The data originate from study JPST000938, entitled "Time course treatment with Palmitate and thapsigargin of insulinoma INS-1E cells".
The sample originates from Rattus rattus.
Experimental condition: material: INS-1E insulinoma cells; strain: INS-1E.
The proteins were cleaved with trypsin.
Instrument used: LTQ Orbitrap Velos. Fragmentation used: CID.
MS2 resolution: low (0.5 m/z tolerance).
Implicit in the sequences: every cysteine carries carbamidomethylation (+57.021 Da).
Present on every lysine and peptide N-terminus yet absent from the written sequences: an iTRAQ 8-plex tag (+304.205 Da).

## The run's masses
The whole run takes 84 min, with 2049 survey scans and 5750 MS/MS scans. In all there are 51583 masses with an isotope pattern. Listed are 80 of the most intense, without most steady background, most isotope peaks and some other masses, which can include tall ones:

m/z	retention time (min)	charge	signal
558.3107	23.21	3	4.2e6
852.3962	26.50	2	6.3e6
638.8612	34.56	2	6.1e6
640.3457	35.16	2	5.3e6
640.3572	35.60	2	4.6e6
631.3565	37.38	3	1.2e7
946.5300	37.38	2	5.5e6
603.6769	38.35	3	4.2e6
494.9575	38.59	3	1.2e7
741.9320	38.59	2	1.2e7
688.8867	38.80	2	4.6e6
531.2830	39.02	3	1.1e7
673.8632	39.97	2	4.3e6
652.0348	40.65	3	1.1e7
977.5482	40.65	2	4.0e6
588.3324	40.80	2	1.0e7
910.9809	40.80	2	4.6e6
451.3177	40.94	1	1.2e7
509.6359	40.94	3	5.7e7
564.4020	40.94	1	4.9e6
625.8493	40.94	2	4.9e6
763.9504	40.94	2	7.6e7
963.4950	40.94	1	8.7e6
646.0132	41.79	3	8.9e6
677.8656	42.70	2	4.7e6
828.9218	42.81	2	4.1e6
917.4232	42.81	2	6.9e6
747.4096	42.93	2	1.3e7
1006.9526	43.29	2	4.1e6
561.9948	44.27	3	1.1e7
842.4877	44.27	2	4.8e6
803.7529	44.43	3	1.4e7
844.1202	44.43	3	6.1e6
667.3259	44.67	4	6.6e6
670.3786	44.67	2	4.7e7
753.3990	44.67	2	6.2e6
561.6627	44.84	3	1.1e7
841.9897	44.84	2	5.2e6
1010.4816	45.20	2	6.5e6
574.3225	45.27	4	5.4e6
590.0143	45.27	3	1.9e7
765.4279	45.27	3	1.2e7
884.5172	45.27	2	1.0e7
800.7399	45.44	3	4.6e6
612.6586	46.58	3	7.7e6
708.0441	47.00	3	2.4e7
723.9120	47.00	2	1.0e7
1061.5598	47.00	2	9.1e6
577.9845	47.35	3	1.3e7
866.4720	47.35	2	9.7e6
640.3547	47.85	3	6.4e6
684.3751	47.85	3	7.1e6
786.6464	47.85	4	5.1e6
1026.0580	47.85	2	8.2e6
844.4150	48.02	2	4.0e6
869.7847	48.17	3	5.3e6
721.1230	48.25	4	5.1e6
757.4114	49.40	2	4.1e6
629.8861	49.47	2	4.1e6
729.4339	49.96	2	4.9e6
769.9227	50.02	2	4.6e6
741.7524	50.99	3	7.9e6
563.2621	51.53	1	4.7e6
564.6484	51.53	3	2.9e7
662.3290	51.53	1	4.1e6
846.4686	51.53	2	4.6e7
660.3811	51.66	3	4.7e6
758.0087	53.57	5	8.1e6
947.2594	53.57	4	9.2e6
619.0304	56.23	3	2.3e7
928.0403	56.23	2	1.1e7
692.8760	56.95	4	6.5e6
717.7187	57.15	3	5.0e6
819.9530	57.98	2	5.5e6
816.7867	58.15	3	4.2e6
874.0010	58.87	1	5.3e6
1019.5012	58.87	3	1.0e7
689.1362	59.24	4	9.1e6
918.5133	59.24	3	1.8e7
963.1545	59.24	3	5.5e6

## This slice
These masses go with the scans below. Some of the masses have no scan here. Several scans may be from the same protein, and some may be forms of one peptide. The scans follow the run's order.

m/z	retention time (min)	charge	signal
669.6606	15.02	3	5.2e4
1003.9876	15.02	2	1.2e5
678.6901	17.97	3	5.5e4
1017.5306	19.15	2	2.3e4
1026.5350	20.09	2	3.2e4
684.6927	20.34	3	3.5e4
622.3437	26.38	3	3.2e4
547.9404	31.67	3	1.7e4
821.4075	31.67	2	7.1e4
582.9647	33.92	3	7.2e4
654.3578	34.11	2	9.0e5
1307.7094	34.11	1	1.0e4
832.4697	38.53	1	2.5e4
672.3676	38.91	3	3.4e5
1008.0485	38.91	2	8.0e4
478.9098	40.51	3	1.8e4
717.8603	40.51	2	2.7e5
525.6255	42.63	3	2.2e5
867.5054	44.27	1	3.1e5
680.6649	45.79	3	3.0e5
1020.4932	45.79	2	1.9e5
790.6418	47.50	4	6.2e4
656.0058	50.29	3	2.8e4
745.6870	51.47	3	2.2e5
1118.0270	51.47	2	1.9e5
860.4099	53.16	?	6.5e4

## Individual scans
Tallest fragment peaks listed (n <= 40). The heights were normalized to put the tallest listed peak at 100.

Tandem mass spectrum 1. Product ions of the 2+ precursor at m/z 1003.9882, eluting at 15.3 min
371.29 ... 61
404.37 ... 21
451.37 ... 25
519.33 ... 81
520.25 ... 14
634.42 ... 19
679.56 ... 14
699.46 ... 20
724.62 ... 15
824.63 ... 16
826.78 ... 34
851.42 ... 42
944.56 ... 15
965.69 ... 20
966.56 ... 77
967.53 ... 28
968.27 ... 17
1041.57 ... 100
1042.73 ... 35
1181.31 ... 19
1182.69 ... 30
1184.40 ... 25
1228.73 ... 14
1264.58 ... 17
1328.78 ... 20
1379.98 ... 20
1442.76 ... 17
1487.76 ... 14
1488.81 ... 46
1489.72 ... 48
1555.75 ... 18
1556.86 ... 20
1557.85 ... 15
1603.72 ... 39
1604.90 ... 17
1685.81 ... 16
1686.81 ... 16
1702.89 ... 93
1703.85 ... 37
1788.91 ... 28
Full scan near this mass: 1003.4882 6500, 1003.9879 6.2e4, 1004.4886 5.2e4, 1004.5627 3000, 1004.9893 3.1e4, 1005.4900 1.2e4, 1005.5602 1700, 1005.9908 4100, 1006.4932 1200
What it could be:
1. VDCTAN[Deamidated]TNTCNK, 90%
2. VDCTANTN[Deamidated]TCNK, 10%
Positional isomers that this scan does not fully resolve.
Peak annotations (first sequence):
m/z 451.37: y1+
m/z 826.78: y4+
m/z 1041.57: y6+
m/z 1328.78: y9+
m/z 1488.81: y10+
m/z 1603.72: y11+
m/z 404.37: b1+
m/z 519.33: b2+
m/z 679.56: b3+
m/z 851.42: b5+
m/z 966.56: b6+
m/z 1442.76: b10+
m/z 1556.86: b11+
m/z 1264.58: b9-H2O+
m/z 520.25: b2+ iso1
m/z 967.53: b6+ iso1
m/z 1042.73: y6+ iso1
m/z 1489.72: y10+ iso1
m/z 1557.85: b11+ iso1
m/z 1604.90: y11+ iso1

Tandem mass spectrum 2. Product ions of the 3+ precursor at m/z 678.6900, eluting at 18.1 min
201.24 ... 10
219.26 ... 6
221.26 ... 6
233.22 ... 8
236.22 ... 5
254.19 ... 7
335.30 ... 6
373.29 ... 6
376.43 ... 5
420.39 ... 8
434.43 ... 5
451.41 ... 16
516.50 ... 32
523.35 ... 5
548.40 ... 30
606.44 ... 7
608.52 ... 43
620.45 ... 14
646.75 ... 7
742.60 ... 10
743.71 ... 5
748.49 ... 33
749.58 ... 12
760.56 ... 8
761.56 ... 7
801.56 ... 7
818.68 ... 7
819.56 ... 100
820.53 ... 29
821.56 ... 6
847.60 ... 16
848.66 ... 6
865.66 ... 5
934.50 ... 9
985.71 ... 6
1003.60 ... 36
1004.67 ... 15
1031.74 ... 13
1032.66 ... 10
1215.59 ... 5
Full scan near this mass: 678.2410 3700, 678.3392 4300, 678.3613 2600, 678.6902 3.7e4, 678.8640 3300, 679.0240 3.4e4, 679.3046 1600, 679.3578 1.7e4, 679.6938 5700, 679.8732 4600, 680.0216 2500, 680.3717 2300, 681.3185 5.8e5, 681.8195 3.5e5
What it could be:
1. AEDGAAPSPSSET[Dehydrated]PK, 50%
2. AEDGAAPSPSSE[Dehydrated]TPK, 25%
3. AEDGAAPSPS[Dehydrated]SETPK, 5%
4. AEDGAAPSPSS[Dehydrated]ETPK, 5%
Positional isomers that this scan does not fully resolve.
Peak annotations (first sequence):
m/z 451.41: y1+
m/z 548.40: y2+
m/z 760.56: y4+
m/z 847.60: y5+
m/z 934.50: y6+
m/z 1031.74: y7+
m/z 516.50: y7++
m/z 608.52: y9++
m/z 376.43: b1+
m/z 620.45: b3+
m/z 748.49: b5+
m/z 819.56: b6+
m/z 1003.60: b8+
m/z 434.43: y1-NH3+
m/z 742.60: y4-H2O+
m/z 801.56: b6-H2O+
m/z 743.71: y4-H2O+ iso1
m/z 749.58: b5+ iso1
m/z 820.53: b6+ iso1
m/z 848.66: y5+ iso1
m/z 1004.67: b8+ iso1
m/z 1032.66: y7+ iso1

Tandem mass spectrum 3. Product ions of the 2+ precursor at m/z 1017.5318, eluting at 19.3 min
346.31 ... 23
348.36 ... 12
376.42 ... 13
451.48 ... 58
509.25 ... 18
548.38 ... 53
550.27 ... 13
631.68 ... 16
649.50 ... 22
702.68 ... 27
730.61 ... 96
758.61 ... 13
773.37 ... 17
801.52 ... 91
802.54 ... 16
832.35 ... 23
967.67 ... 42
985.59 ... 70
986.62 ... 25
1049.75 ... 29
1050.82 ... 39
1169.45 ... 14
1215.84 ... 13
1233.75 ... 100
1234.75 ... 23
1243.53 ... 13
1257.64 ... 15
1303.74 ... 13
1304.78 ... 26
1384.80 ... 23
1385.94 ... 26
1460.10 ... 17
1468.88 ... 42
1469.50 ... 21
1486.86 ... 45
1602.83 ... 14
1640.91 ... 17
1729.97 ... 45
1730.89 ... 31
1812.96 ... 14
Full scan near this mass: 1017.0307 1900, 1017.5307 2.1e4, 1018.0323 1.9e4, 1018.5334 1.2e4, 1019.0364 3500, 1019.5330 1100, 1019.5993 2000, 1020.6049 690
What it could be:
1. AED[Dehydrated]GAAPSPSSETPK, 55%
2. AE[Dehydrated]DGAAPSPSSETPK, 30%
Positional isomers that this scan does not fully resolve.
Peak annotations (first sequence):
m/z 451.48: y1+
m/z 548.38: y2+
m/z 649.50: y3+
m/z 1049.75: y7+
m/z 1233.75: y9+
m/z 1304.78: y10+
m/z 376.42: b1+
m/z 730.61: b5+
m/z 801.52: b6+
m/z 985.59: b8+
m/z 1169.45: b10+
m/z 1385.94: b12+
m/z 1486.86: b13+
m/z 1215.84: y9-H2O+
m/z 1640.91: y14-H2O+
m/z 967.67: b8-H2O+
m/z 1468.88: b13-H2O+
m/z 348.36: a1+
m/z 702.68: a5+
m/z 773.37: a6+
m/z 802.54: b6+ iso1
m/z 986.62: b8+ iso1
m/z 1234.75: y9+ iso1

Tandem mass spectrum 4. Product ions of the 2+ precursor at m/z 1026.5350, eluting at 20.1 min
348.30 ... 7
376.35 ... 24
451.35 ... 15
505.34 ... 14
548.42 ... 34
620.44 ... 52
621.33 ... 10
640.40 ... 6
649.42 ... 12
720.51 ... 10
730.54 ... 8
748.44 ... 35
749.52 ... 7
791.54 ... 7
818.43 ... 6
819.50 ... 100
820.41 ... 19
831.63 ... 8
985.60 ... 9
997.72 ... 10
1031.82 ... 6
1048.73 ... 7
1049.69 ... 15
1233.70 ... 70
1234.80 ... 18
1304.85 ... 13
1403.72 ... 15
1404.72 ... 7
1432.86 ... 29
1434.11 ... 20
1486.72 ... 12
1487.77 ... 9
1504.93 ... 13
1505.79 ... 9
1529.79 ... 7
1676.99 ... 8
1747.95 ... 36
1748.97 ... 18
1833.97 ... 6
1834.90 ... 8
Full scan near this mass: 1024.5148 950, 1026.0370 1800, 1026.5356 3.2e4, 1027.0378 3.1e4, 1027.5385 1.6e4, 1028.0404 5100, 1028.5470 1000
What it could be:
1. AEDGAAPSPSSETPK, 99%
Peak annotations:
m/z 451.35: y1+
m/z 548.42: y2+
m/z 1049.69: y7+
m/z 1233.70: y9+
m/z 1304.85: y10+
m/z 1432.86: y12+
m/z 1676.99: y14+
m/z 376.35: b1+
m/z 505.34: b2+
m/z 620.44: b3+
m/z 748.44: b5+
m/z 819.50: b6+
m/z 1403.72: b12+
m/z 1504.93: b13+
m/z 1031.82: y7-H2O+
m/z 1529.79: y13-H2O+
m/z 730.54: b5-H2O+
m/z 985.60: b8-H2O+
m/z 1486.72: b13-H2O+
m/z 348.30: a1+
m/z 720.51: a5+
m/z 791.54: a6+
m/z 649.42: y3+ or a4+
m/z 621.33: b3+ iso1
m/z 749.52: b5+ iso1
m/z 820.41: b6+ iso1
m/z 1234.80: y9+ iso1
m/z 1404.72: b12+ iso1
m/z 1487.77: b13-H2O+ iso1
m/z 1505.79: b13+ iso1

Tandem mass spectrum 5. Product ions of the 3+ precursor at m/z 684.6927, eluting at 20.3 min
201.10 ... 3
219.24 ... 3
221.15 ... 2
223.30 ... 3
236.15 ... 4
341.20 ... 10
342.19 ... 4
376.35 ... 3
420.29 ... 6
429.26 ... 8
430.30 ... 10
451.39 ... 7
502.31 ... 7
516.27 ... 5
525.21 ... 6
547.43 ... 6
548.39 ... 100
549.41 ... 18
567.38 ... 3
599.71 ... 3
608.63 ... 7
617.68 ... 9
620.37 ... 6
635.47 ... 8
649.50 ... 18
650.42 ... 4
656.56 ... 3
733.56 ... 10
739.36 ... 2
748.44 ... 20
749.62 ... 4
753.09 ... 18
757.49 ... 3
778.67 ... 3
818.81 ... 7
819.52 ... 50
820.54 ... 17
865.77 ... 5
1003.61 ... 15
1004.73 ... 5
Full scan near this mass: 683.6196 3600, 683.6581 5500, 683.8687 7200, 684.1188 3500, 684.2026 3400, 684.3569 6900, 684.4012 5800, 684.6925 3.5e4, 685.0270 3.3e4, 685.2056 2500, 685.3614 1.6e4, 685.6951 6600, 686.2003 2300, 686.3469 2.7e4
Same neutral mass as scan 4, in a different charge state and at about the same time. The peaks in common include scan 4's b1+, b3+, b5+, b6+, y1+ and y2+.
What it could be:
1. AEDGAAPSPSSETPK, 99%
Peak annotations:
m/z 451.39: y1+
m/z 548.39: y2+
m/z 649.50: y3+
m/z 778.67: y4+
m/z 617.68: y9++
m/z 376.35: b1+
m/z 620.37: b3+
m/z 748.44: b5+
m/z 819.52: b6+
m/z 1003.61: b8+
m/z 502.31: b8++
m/z 753.09: b13++
m/z 549.41: y2+ iso1
m/z 650.42: y3+ iso1
m/z 749.62: b5+ iso1
m/z 820.54: b6+ iso1
m/z 1004.73: b8+ iso1

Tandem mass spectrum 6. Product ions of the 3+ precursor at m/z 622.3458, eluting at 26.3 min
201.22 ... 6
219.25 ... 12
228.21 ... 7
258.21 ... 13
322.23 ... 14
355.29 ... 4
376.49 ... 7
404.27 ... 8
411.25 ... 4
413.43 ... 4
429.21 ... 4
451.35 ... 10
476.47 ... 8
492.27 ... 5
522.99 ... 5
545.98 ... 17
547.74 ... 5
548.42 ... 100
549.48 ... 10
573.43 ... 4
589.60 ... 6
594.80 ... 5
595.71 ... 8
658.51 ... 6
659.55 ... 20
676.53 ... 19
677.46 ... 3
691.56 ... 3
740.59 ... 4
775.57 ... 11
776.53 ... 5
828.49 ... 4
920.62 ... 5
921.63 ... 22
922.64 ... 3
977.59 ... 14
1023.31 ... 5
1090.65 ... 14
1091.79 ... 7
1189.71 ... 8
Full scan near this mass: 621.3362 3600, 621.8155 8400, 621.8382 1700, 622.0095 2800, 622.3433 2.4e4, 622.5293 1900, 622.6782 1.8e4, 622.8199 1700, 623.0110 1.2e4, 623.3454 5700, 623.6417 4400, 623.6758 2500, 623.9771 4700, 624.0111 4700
What it could be:
1. EDEQNGLVQPK, 99%
Peak annotations:
m/z 451.35: y1+
m/z 548.42: y2+
m/z 676.53: y3+
m/z 775.57: y4+
m/z 920.62: b5+
m/z 977.59: b6+
m/z 1090.65: b7+
m/z 545.98: b7++
m/z 1189.71: b8+
m/z 658.51: y3-H2O+
m/z 659.55: b9++ or y3-NH3+
m/z 677.46: y3+ iso1
m/z 776.53: y4+ iso1
m/z 1091.79: b7+ iso1

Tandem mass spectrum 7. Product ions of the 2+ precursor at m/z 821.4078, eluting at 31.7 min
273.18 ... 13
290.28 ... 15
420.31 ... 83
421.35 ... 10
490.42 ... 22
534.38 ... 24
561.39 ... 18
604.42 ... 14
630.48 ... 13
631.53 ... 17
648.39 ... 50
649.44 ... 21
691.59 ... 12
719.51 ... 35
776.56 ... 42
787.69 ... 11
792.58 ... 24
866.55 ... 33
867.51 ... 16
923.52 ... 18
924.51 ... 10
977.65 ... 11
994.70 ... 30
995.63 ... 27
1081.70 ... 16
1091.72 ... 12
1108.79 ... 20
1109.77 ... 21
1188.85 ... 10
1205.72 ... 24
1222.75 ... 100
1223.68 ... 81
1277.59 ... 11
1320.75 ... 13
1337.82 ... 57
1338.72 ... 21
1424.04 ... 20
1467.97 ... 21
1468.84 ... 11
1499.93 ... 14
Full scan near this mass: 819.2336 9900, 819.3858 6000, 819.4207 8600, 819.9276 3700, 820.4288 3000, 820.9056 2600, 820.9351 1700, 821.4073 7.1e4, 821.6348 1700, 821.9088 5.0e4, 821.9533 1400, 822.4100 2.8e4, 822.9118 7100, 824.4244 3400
What it could be:
1. DNNQFASASLDR, 99%
Peak annotations:
m/z 290.28: y2+
m/z 490.42: y4+
m/z 561.39: y5+
m/z 719.51: y7+
m/z 866.55: y8+
m/z 1108.79: y10+
m/z 1222.75: y11+
m/z 420.31: b1+
m/z 534.38: b2+
m/z 776.56: b4+
m/z 923.52: b5+
m/z 1081.70: b7+
m/z 1467.97: b11+
m/z 273.18: y2-NH3+
m/z 1091.72: y10-NH3+
m/z 1205.72: y11-NH3+
m/z 630.48: b3-H2O+ or y6-H2O+
m/z 631.53: b3-NH3+ or y6-NH3+
m/z 648.39: y6+ or b3+
m/z 977.65: b6-NH3+ or y9-NH3+
m/z 994.70: y9+ or b6+
m/z 421.35: b1+ iso1
m/z 867.51: y8+ iso1
m/z 924.51: b5+ iso1
m/z 1223.68: y11+ iso1
m/z 1468.84: b11+ iso1

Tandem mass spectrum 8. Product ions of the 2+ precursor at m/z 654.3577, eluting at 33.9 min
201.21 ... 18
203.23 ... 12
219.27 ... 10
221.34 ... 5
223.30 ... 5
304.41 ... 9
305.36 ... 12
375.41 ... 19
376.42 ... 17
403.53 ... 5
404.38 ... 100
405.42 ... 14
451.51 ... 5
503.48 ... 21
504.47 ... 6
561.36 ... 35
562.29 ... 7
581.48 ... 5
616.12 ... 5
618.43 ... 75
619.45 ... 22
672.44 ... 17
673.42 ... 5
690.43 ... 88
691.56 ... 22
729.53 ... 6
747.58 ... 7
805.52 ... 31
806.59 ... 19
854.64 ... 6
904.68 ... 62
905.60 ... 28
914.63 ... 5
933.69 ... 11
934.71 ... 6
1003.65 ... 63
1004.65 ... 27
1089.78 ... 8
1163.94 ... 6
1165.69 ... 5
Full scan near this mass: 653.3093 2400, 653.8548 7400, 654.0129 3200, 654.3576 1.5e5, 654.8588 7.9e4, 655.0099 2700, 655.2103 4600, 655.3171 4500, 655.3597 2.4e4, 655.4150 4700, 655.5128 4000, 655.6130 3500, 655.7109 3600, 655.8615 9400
What it could be:
1. VVDEGESLR, 99%
Peak annotations:
m/z 375.41: y3+
m/z 561.36: y5+
m/z 690.43: y6+
m/z 805.52: y7+
m/z 403.53: y7++
m/z 904.68: y8+
m/z 404.38: b1+
m/z 503.48: b2+
m/z 618.43: b3+
m/z 747.58: b4+
m/z 933.69: b6+
m/z 672.44: y6-H2O+
m/z 729.53: b4-H2O+
m/z 405.42: b1+ iso1
m/z 562.29: y5+ iso1
m/z 619.45: b3+ iso1
m/z 691.56: y6+ iso1
m/z 806.59: y7+ iso1
m/z 905.60: y8+ iso1
m/z 934.71: b6+ iso1

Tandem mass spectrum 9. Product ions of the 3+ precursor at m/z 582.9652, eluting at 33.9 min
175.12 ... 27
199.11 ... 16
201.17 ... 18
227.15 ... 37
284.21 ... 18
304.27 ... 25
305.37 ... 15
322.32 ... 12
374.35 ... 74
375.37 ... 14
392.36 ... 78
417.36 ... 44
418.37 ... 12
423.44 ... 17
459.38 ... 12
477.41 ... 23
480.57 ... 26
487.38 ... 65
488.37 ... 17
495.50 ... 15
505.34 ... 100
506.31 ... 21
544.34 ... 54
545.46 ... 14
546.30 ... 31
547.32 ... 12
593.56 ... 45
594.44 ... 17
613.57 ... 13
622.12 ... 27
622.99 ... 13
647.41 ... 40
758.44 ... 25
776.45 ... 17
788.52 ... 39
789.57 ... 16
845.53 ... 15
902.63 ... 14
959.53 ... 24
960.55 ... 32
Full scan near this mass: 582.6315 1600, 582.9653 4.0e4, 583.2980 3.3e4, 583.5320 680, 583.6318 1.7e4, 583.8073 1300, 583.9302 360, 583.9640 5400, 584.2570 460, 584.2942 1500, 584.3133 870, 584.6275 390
What it could be:
1. SLGPENSE[Dehydrated]TELER, 50%
2. SLGPENS[Dehydrated]ETELER, 35%
Positional isomers that this scan does not fully resolve.
Peak annotations (first sequence):
m/z 175.12: y1+
m/z 304.27: y2+
m/z 417.36: y3+
m/z 546.30: y4+
m/z 647.41: y5+
m/z 758.44: y6+
m/z 845.53: y7+
m/z 423.44: y7++
m/z 959.53: y8+
m/z 480.57: y8++
m/z 593.56: y10++
m/z 622.12: y11++
m/z 392.36: b1+
m/z 505.34: b2+
m/z 788.52: b5+
m/z 902.63: b6+
m/z 495.50: b7++
m/z 487.38: b2-H2O+
m/z 477.41: a2+
m/z 544.34: b3-H2O+ or y9++
m/z 418.37: y3+ iso1
m/z 488.37: b2-H2O+ iso1
m/z 506.31: b2+ iso1
m/z 547.32: y4+ iso1
m/z 789.57: b5+ iso1

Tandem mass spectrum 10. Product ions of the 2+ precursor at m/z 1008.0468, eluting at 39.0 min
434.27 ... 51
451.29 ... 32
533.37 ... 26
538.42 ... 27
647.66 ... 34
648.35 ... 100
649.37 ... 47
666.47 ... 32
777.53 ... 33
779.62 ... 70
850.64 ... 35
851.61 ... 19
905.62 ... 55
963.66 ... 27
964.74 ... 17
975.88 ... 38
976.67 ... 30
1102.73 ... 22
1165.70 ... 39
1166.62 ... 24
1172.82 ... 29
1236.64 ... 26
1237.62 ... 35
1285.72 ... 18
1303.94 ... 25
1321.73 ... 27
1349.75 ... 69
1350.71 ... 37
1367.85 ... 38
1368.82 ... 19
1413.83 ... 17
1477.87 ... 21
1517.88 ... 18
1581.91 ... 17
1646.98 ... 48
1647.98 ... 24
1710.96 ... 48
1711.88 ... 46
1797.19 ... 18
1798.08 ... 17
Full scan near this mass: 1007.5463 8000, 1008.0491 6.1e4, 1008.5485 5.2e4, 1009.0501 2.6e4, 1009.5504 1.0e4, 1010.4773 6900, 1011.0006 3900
What it could be:
1. EVDEQM[Oxidation]LAIQSK, 99%
Peak annotations:
m/z 451.29: y1+
m/z 538.42: y2+
m/z 666.47: y3+
m/z 779.62: y4+
m/z 850.64: y5+
m/z 963.66: y6+
m/z 1367.85: y9+
m/z 1581.91: y11+
m/z 434.27: b1+
m/z 533.37: b2+
m/z 648.35: b3+
m/z 777.53: b4+
m/z 905.62: b5+
m/z 1165.70: b7+
m/z 1236.64: b8+
m/z 1349.75: b9+
m/z 1477.87: b10+
m/z 1321.73: a9+
m/z 649.37: b3+ iso1
m/z 851.61: y5+ iso1
m/z 964.74: y6+ iso1
m/z 1166.62: b7+ iso1
m/z 1350.71: b9+ iso1
m/z 1368.82: y9+ iso1

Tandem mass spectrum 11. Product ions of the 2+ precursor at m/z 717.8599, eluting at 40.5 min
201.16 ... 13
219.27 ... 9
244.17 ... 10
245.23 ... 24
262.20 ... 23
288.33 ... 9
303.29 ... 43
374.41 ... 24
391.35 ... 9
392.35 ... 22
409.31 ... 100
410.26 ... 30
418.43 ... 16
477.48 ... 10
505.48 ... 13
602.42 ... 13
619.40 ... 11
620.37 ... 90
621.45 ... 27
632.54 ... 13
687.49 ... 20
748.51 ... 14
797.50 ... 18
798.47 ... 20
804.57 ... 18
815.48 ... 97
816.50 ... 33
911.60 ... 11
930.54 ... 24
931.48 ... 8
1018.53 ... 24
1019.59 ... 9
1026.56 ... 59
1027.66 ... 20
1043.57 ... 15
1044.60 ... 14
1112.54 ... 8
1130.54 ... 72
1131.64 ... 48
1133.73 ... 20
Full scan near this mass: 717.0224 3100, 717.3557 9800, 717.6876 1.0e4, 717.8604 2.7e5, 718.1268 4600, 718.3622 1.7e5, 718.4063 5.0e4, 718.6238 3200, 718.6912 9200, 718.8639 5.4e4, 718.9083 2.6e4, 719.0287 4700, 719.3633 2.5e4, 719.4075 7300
What it could be:
1. SLDQYDFSR, 99%
Peak annotations:
m/z 262.20: y2+
m/z 409.31: y3+
m/z 687.49: y5+
m/z 815.48: y6+
m/z 930.54: y7+
m/z 1043.57: y8+
m/z 392.35: b1+
m/z 505.48: b2+
m/z 620.37: b3+
m/z 748.51: b4+
m/z 911.60: b5+
m/z 1026.56: b6+
m/z 244.17: y2-H2O+
m/z 245.23: y2-NH3+
m/z 391.35: y3-H2O+
m/z 797.50: y6-H2O+
m/z 798.47: y6-NH3+
m/z 602.42: b3-H2O+
m/z 477.48: a2+
m/z 410.26: y3+ iso1
m/z 621.45: b3+ iso1
m/z 816.50: y6+ iso1
m/z 931.48: y7+ iso1
m/z 1027.66: b6+ iso1

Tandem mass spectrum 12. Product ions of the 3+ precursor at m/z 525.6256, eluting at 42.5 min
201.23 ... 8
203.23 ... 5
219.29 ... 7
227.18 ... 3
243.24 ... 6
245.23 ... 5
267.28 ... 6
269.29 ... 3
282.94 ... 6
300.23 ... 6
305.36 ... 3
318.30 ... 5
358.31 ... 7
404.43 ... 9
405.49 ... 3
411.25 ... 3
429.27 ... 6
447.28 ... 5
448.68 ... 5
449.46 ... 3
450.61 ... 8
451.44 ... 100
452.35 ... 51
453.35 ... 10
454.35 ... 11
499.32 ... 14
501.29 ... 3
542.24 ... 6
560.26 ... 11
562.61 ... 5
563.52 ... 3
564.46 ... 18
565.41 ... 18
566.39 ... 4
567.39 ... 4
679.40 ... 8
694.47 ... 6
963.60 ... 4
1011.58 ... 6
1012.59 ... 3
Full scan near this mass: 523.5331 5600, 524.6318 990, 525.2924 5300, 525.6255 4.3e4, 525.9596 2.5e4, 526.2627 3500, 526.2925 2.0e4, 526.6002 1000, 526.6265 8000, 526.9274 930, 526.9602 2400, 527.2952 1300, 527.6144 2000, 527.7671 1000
What it could be:
1. FIDFLAIEM[Oxidation]R, 45%
Peak annotations:
m/z 451.44: y3+
m/z 564.46: y4+
m/z 318.30: y5++
m/z 1011.58: b6+
m/z 1012.59: b6+ iso1

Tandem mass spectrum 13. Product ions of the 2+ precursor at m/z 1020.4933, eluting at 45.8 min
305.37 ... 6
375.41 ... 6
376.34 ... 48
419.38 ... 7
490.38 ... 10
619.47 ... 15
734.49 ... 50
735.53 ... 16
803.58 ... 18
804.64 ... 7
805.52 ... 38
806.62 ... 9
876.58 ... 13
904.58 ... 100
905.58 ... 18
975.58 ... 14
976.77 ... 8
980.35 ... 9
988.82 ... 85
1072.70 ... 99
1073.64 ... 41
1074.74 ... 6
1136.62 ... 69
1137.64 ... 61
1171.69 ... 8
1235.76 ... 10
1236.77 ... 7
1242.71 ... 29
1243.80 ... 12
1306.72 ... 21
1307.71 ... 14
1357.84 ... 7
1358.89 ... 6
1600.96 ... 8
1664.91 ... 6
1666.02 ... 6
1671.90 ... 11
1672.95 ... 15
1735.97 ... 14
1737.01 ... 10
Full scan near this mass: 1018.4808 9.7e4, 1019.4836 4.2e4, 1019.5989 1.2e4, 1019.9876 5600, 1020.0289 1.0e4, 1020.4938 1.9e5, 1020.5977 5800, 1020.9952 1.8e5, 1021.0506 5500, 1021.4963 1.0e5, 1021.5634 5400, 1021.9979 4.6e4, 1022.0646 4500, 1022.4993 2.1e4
What it could be:
1. ANEDAVPLCM[Oxidation]AEFPR, 99%
Peak annotations:
m/z 419.38: y3+
m/z 1136.62: y9+
m/z 1235.76: y10+
m/z 1306.72: y11+
m/z 1664.91: y14+
m/z 376.34: b1+
m/z 490.38: b2+
m/z 734.49: b4+
m/z 805.52: b5+
m/z 904.58: b6+
m/z 876.58: a6+
m/z 619.47: y5+ or b3+
m/z 735.53: b4+ iso1
m/z 806.62: b5+ iso1
m/z 905.58: b6+ iso1
m/z 1137.64: y9+ iso1
m/z 1236.77: y10+ iso1
m/z 1307.71: y11+ iso1
m/z 1666.02: y14+ iso1

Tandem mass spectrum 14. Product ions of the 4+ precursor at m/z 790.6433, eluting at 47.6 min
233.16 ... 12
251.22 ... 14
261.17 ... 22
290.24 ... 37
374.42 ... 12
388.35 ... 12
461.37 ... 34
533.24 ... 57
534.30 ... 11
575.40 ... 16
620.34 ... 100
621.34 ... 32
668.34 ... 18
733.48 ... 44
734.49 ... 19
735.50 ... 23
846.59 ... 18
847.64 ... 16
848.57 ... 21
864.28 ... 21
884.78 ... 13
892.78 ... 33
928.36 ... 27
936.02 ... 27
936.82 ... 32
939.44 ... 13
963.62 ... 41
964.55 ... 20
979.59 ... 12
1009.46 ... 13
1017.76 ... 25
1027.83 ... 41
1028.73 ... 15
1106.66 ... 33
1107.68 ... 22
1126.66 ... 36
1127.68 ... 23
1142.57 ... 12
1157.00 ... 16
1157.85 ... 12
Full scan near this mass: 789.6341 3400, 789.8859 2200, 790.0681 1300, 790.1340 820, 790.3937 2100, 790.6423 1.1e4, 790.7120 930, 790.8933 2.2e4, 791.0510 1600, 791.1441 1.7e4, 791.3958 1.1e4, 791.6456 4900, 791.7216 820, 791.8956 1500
What it could be: unassigned

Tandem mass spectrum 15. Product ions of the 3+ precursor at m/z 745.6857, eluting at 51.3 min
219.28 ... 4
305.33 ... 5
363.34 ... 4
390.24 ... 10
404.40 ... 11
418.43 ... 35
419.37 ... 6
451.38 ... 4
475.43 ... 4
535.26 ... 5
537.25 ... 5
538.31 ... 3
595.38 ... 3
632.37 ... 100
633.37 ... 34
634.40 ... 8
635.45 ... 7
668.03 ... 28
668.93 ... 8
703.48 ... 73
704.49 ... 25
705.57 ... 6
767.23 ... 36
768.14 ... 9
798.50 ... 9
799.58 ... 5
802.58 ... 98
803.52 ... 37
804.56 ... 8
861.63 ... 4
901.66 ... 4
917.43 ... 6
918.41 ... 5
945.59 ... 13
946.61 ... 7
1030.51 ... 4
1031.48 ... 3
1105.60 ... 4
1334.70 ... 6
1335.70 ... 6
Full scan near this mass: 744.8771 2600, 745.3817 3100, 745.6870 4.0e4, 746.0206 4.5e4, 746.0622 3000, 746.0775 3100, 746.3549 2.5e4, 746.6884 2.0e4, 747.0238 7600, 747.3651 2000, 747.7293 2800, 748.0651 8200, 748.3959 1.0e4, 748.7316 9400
What it could be:
1. LGCYFCNDVVAPGDSTR, 99%
Peak annotations:
m/z 363.34: y3+
m/z 535.26: y5+
m/z 632.37: y6+
m/z 703.48: y7+
m/z 901.66: y9+
m/z 451.38: y9++
m/z 418.43: b1+
m/z 475.43: b2+
m/z 798.50: b4+
m/z 945.59: b5+
m/z 1105.60: b6+
m/z 1334.70: b8+
m/z 668.03: b8++
m/z 767.23: b10++
m/z 802.58: y8+ or b11++
m/z 419.37: b1+ iso1
m/z 633.37: y6+ iso1
m/z 704.49: y7+ iso1
m/z 799.58: b4+ iso1
m/z 946.61: b5+ iso1
m/z 1335.70: b8+ iso1

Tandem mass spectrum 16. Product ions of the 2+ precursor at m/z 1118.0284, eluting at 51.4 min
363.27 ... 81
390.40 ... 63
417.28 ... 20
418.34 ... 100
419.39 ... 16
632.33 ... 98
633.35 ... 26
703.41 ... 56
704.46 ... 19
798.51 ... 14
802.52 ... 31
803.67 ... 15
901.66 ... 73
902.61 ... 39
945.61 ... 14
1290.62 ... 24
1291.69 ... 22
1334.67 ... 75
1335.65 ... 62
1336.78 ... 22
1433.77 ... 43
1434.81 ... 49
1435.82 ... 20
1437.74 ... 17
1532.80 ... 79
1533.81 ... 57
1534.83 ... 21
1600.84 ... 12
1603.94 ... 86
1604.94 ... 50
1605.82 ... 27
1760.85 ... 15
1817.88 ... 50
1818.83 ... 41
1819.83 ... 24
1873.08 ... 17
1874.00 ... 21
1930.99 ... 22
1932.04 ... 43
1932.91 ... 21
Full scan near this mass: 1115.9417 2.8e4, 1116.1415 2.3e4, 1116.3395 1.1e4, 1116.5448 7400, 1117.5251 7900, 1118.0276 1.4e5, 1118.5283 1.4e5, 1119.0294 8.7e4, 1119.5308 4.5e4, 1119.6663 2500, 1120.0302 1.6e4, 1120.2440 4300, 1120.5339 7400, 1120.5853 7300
Same neutral mass as scan 15, at another charge and at about the same time. Shared peaks include scan 15's b1+, b4+, b5+, b8+, y3+, y6+, y7+ and y9+.
What it could be:
1. LGCYFCNDVVAPGDSTR, 99%
Peak annotations:
m/z 363.27: y3+
m/z 632.33: y6+
m/z 703.41: y7+
m/z 802.52: y8+
m/z 901.66: y9+
m/z 1290.62: y12+
m/z 1437.74: y13+
m/z 1600.84: y14+
m/z 1760.85: y15+
m/z 1817.88: y16+
m/z 418.34: b1+
m/z 798.51: b4+
m/z 945.61: b5+
m/z 1334.67: b8+
m/z 1433.77: b9+
m/z 1532.80: b10+
m/z 1603.94: b11+
m/z 1873.08: b14+
m/z 390.40: a1+
m/z 419.39: b1+ iso1
m/z 633.35: y6+ iso1
m/z 704.46: y7+ iso1
m/z 803.67: y8+ iso1
m/z 902.61: y9+ iso1
m/z 1291.69: y12+ iso1
m/z 1335.65: b8+ iso1
m/z 1533.81: b10+ iso1
m/z 1604.94: b11+ iso1
m/z 1818.83: y16+ iso1
m/z 1874.00: b14+ iso1

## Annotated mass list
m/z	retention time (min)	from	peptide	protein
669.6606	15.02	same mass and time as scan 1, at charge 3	VDCTAN[Deamidated]TNTCNK (site uncertain)	Pdia3
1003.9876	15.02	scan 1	VDCTAN[Deamidated]TNTCNK (site uncertain)	Pdia3
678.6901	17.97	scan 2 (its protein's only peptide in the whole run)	AEDGAAPSPSSET[Dehydrated]PK (site uncertain)	Marcks (rests on one peptide)
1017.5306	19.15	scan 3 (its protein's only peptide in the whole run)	AED[Dehydrated]GAAPSPSSETPK (site uncertain)	Marcks (rests on one peptide)
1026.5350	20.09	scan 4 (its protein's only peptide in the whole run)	AEDGAAPSPSSETPK	Marcks (rests on one peptide)
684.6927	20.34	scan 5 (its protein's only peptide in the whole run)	AEDGAAPSPSSETPK	Marcks (rests on one peptide)
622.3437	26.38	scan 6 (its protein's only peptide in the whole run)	EDEQNGLVQPK	Jade3 (rests on one peptide)
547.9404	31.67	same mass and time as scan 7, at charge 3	DNNQFASASLDR	Copb2
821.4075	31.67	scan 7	DNNQFASASLDR	Copb2
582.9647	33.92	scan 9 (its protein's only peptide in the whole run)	SLGPENSE[Dehydrated]TELER (site uncertain)	Shtn1 (rests on one peptide)
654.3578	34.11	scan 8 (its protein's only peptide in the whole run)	VVDEGESLR	Eif4g3 (rests on one peptide)
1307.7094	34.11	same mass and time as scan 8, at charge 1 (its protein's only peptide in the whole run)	VVDEGESLR	Eif4g3 (rests on one peptide)
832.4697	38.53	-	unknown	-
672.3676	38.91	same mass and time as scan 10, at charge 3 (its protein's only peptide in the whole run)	EVDEQM[Oxidation]LAIQSK	Tubb3 (rests on one peptide)
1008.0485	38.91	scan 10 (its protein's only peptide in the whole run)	EVDEQM[Oxidation]LAIQSK	Tubb3 (rests on one peptide)
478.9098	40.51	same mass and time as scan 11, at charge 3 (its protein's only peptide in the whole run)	SLDQYDFSR	Camsap3 (rests on one peptide)
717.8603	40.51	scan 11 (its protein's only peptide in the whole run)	SLDQYDFSR	Camsap3 (rests on one peptide)
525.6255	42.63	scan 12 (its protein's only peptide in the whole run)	FIDFLAIEM[Oxidation]R (only a guess)	Lama2, if the peptide is right (rests on one peptide)
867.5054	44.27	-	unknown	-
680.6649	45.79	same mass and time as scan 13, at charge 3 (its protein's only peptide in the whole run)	ANEDAVPLCM[Oxidation]AEFPR	Fto (rests on one peptide)
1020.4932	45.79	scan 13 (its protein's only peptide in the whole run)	ANEDAVPLCM[Oxidation]AEFPR	Fto (rests on one peptide)
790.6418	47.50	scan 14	unknown	-
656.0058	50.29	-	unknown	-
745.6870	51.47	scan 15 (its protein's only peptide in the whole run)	LGCYFCNDVVAPGDSTR	Atg7 (rests on one peptide)
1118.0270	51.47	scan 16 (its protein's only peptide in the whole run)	LGCYFCNDVVAPGDSTR	Atg7 (rests on one peptide)
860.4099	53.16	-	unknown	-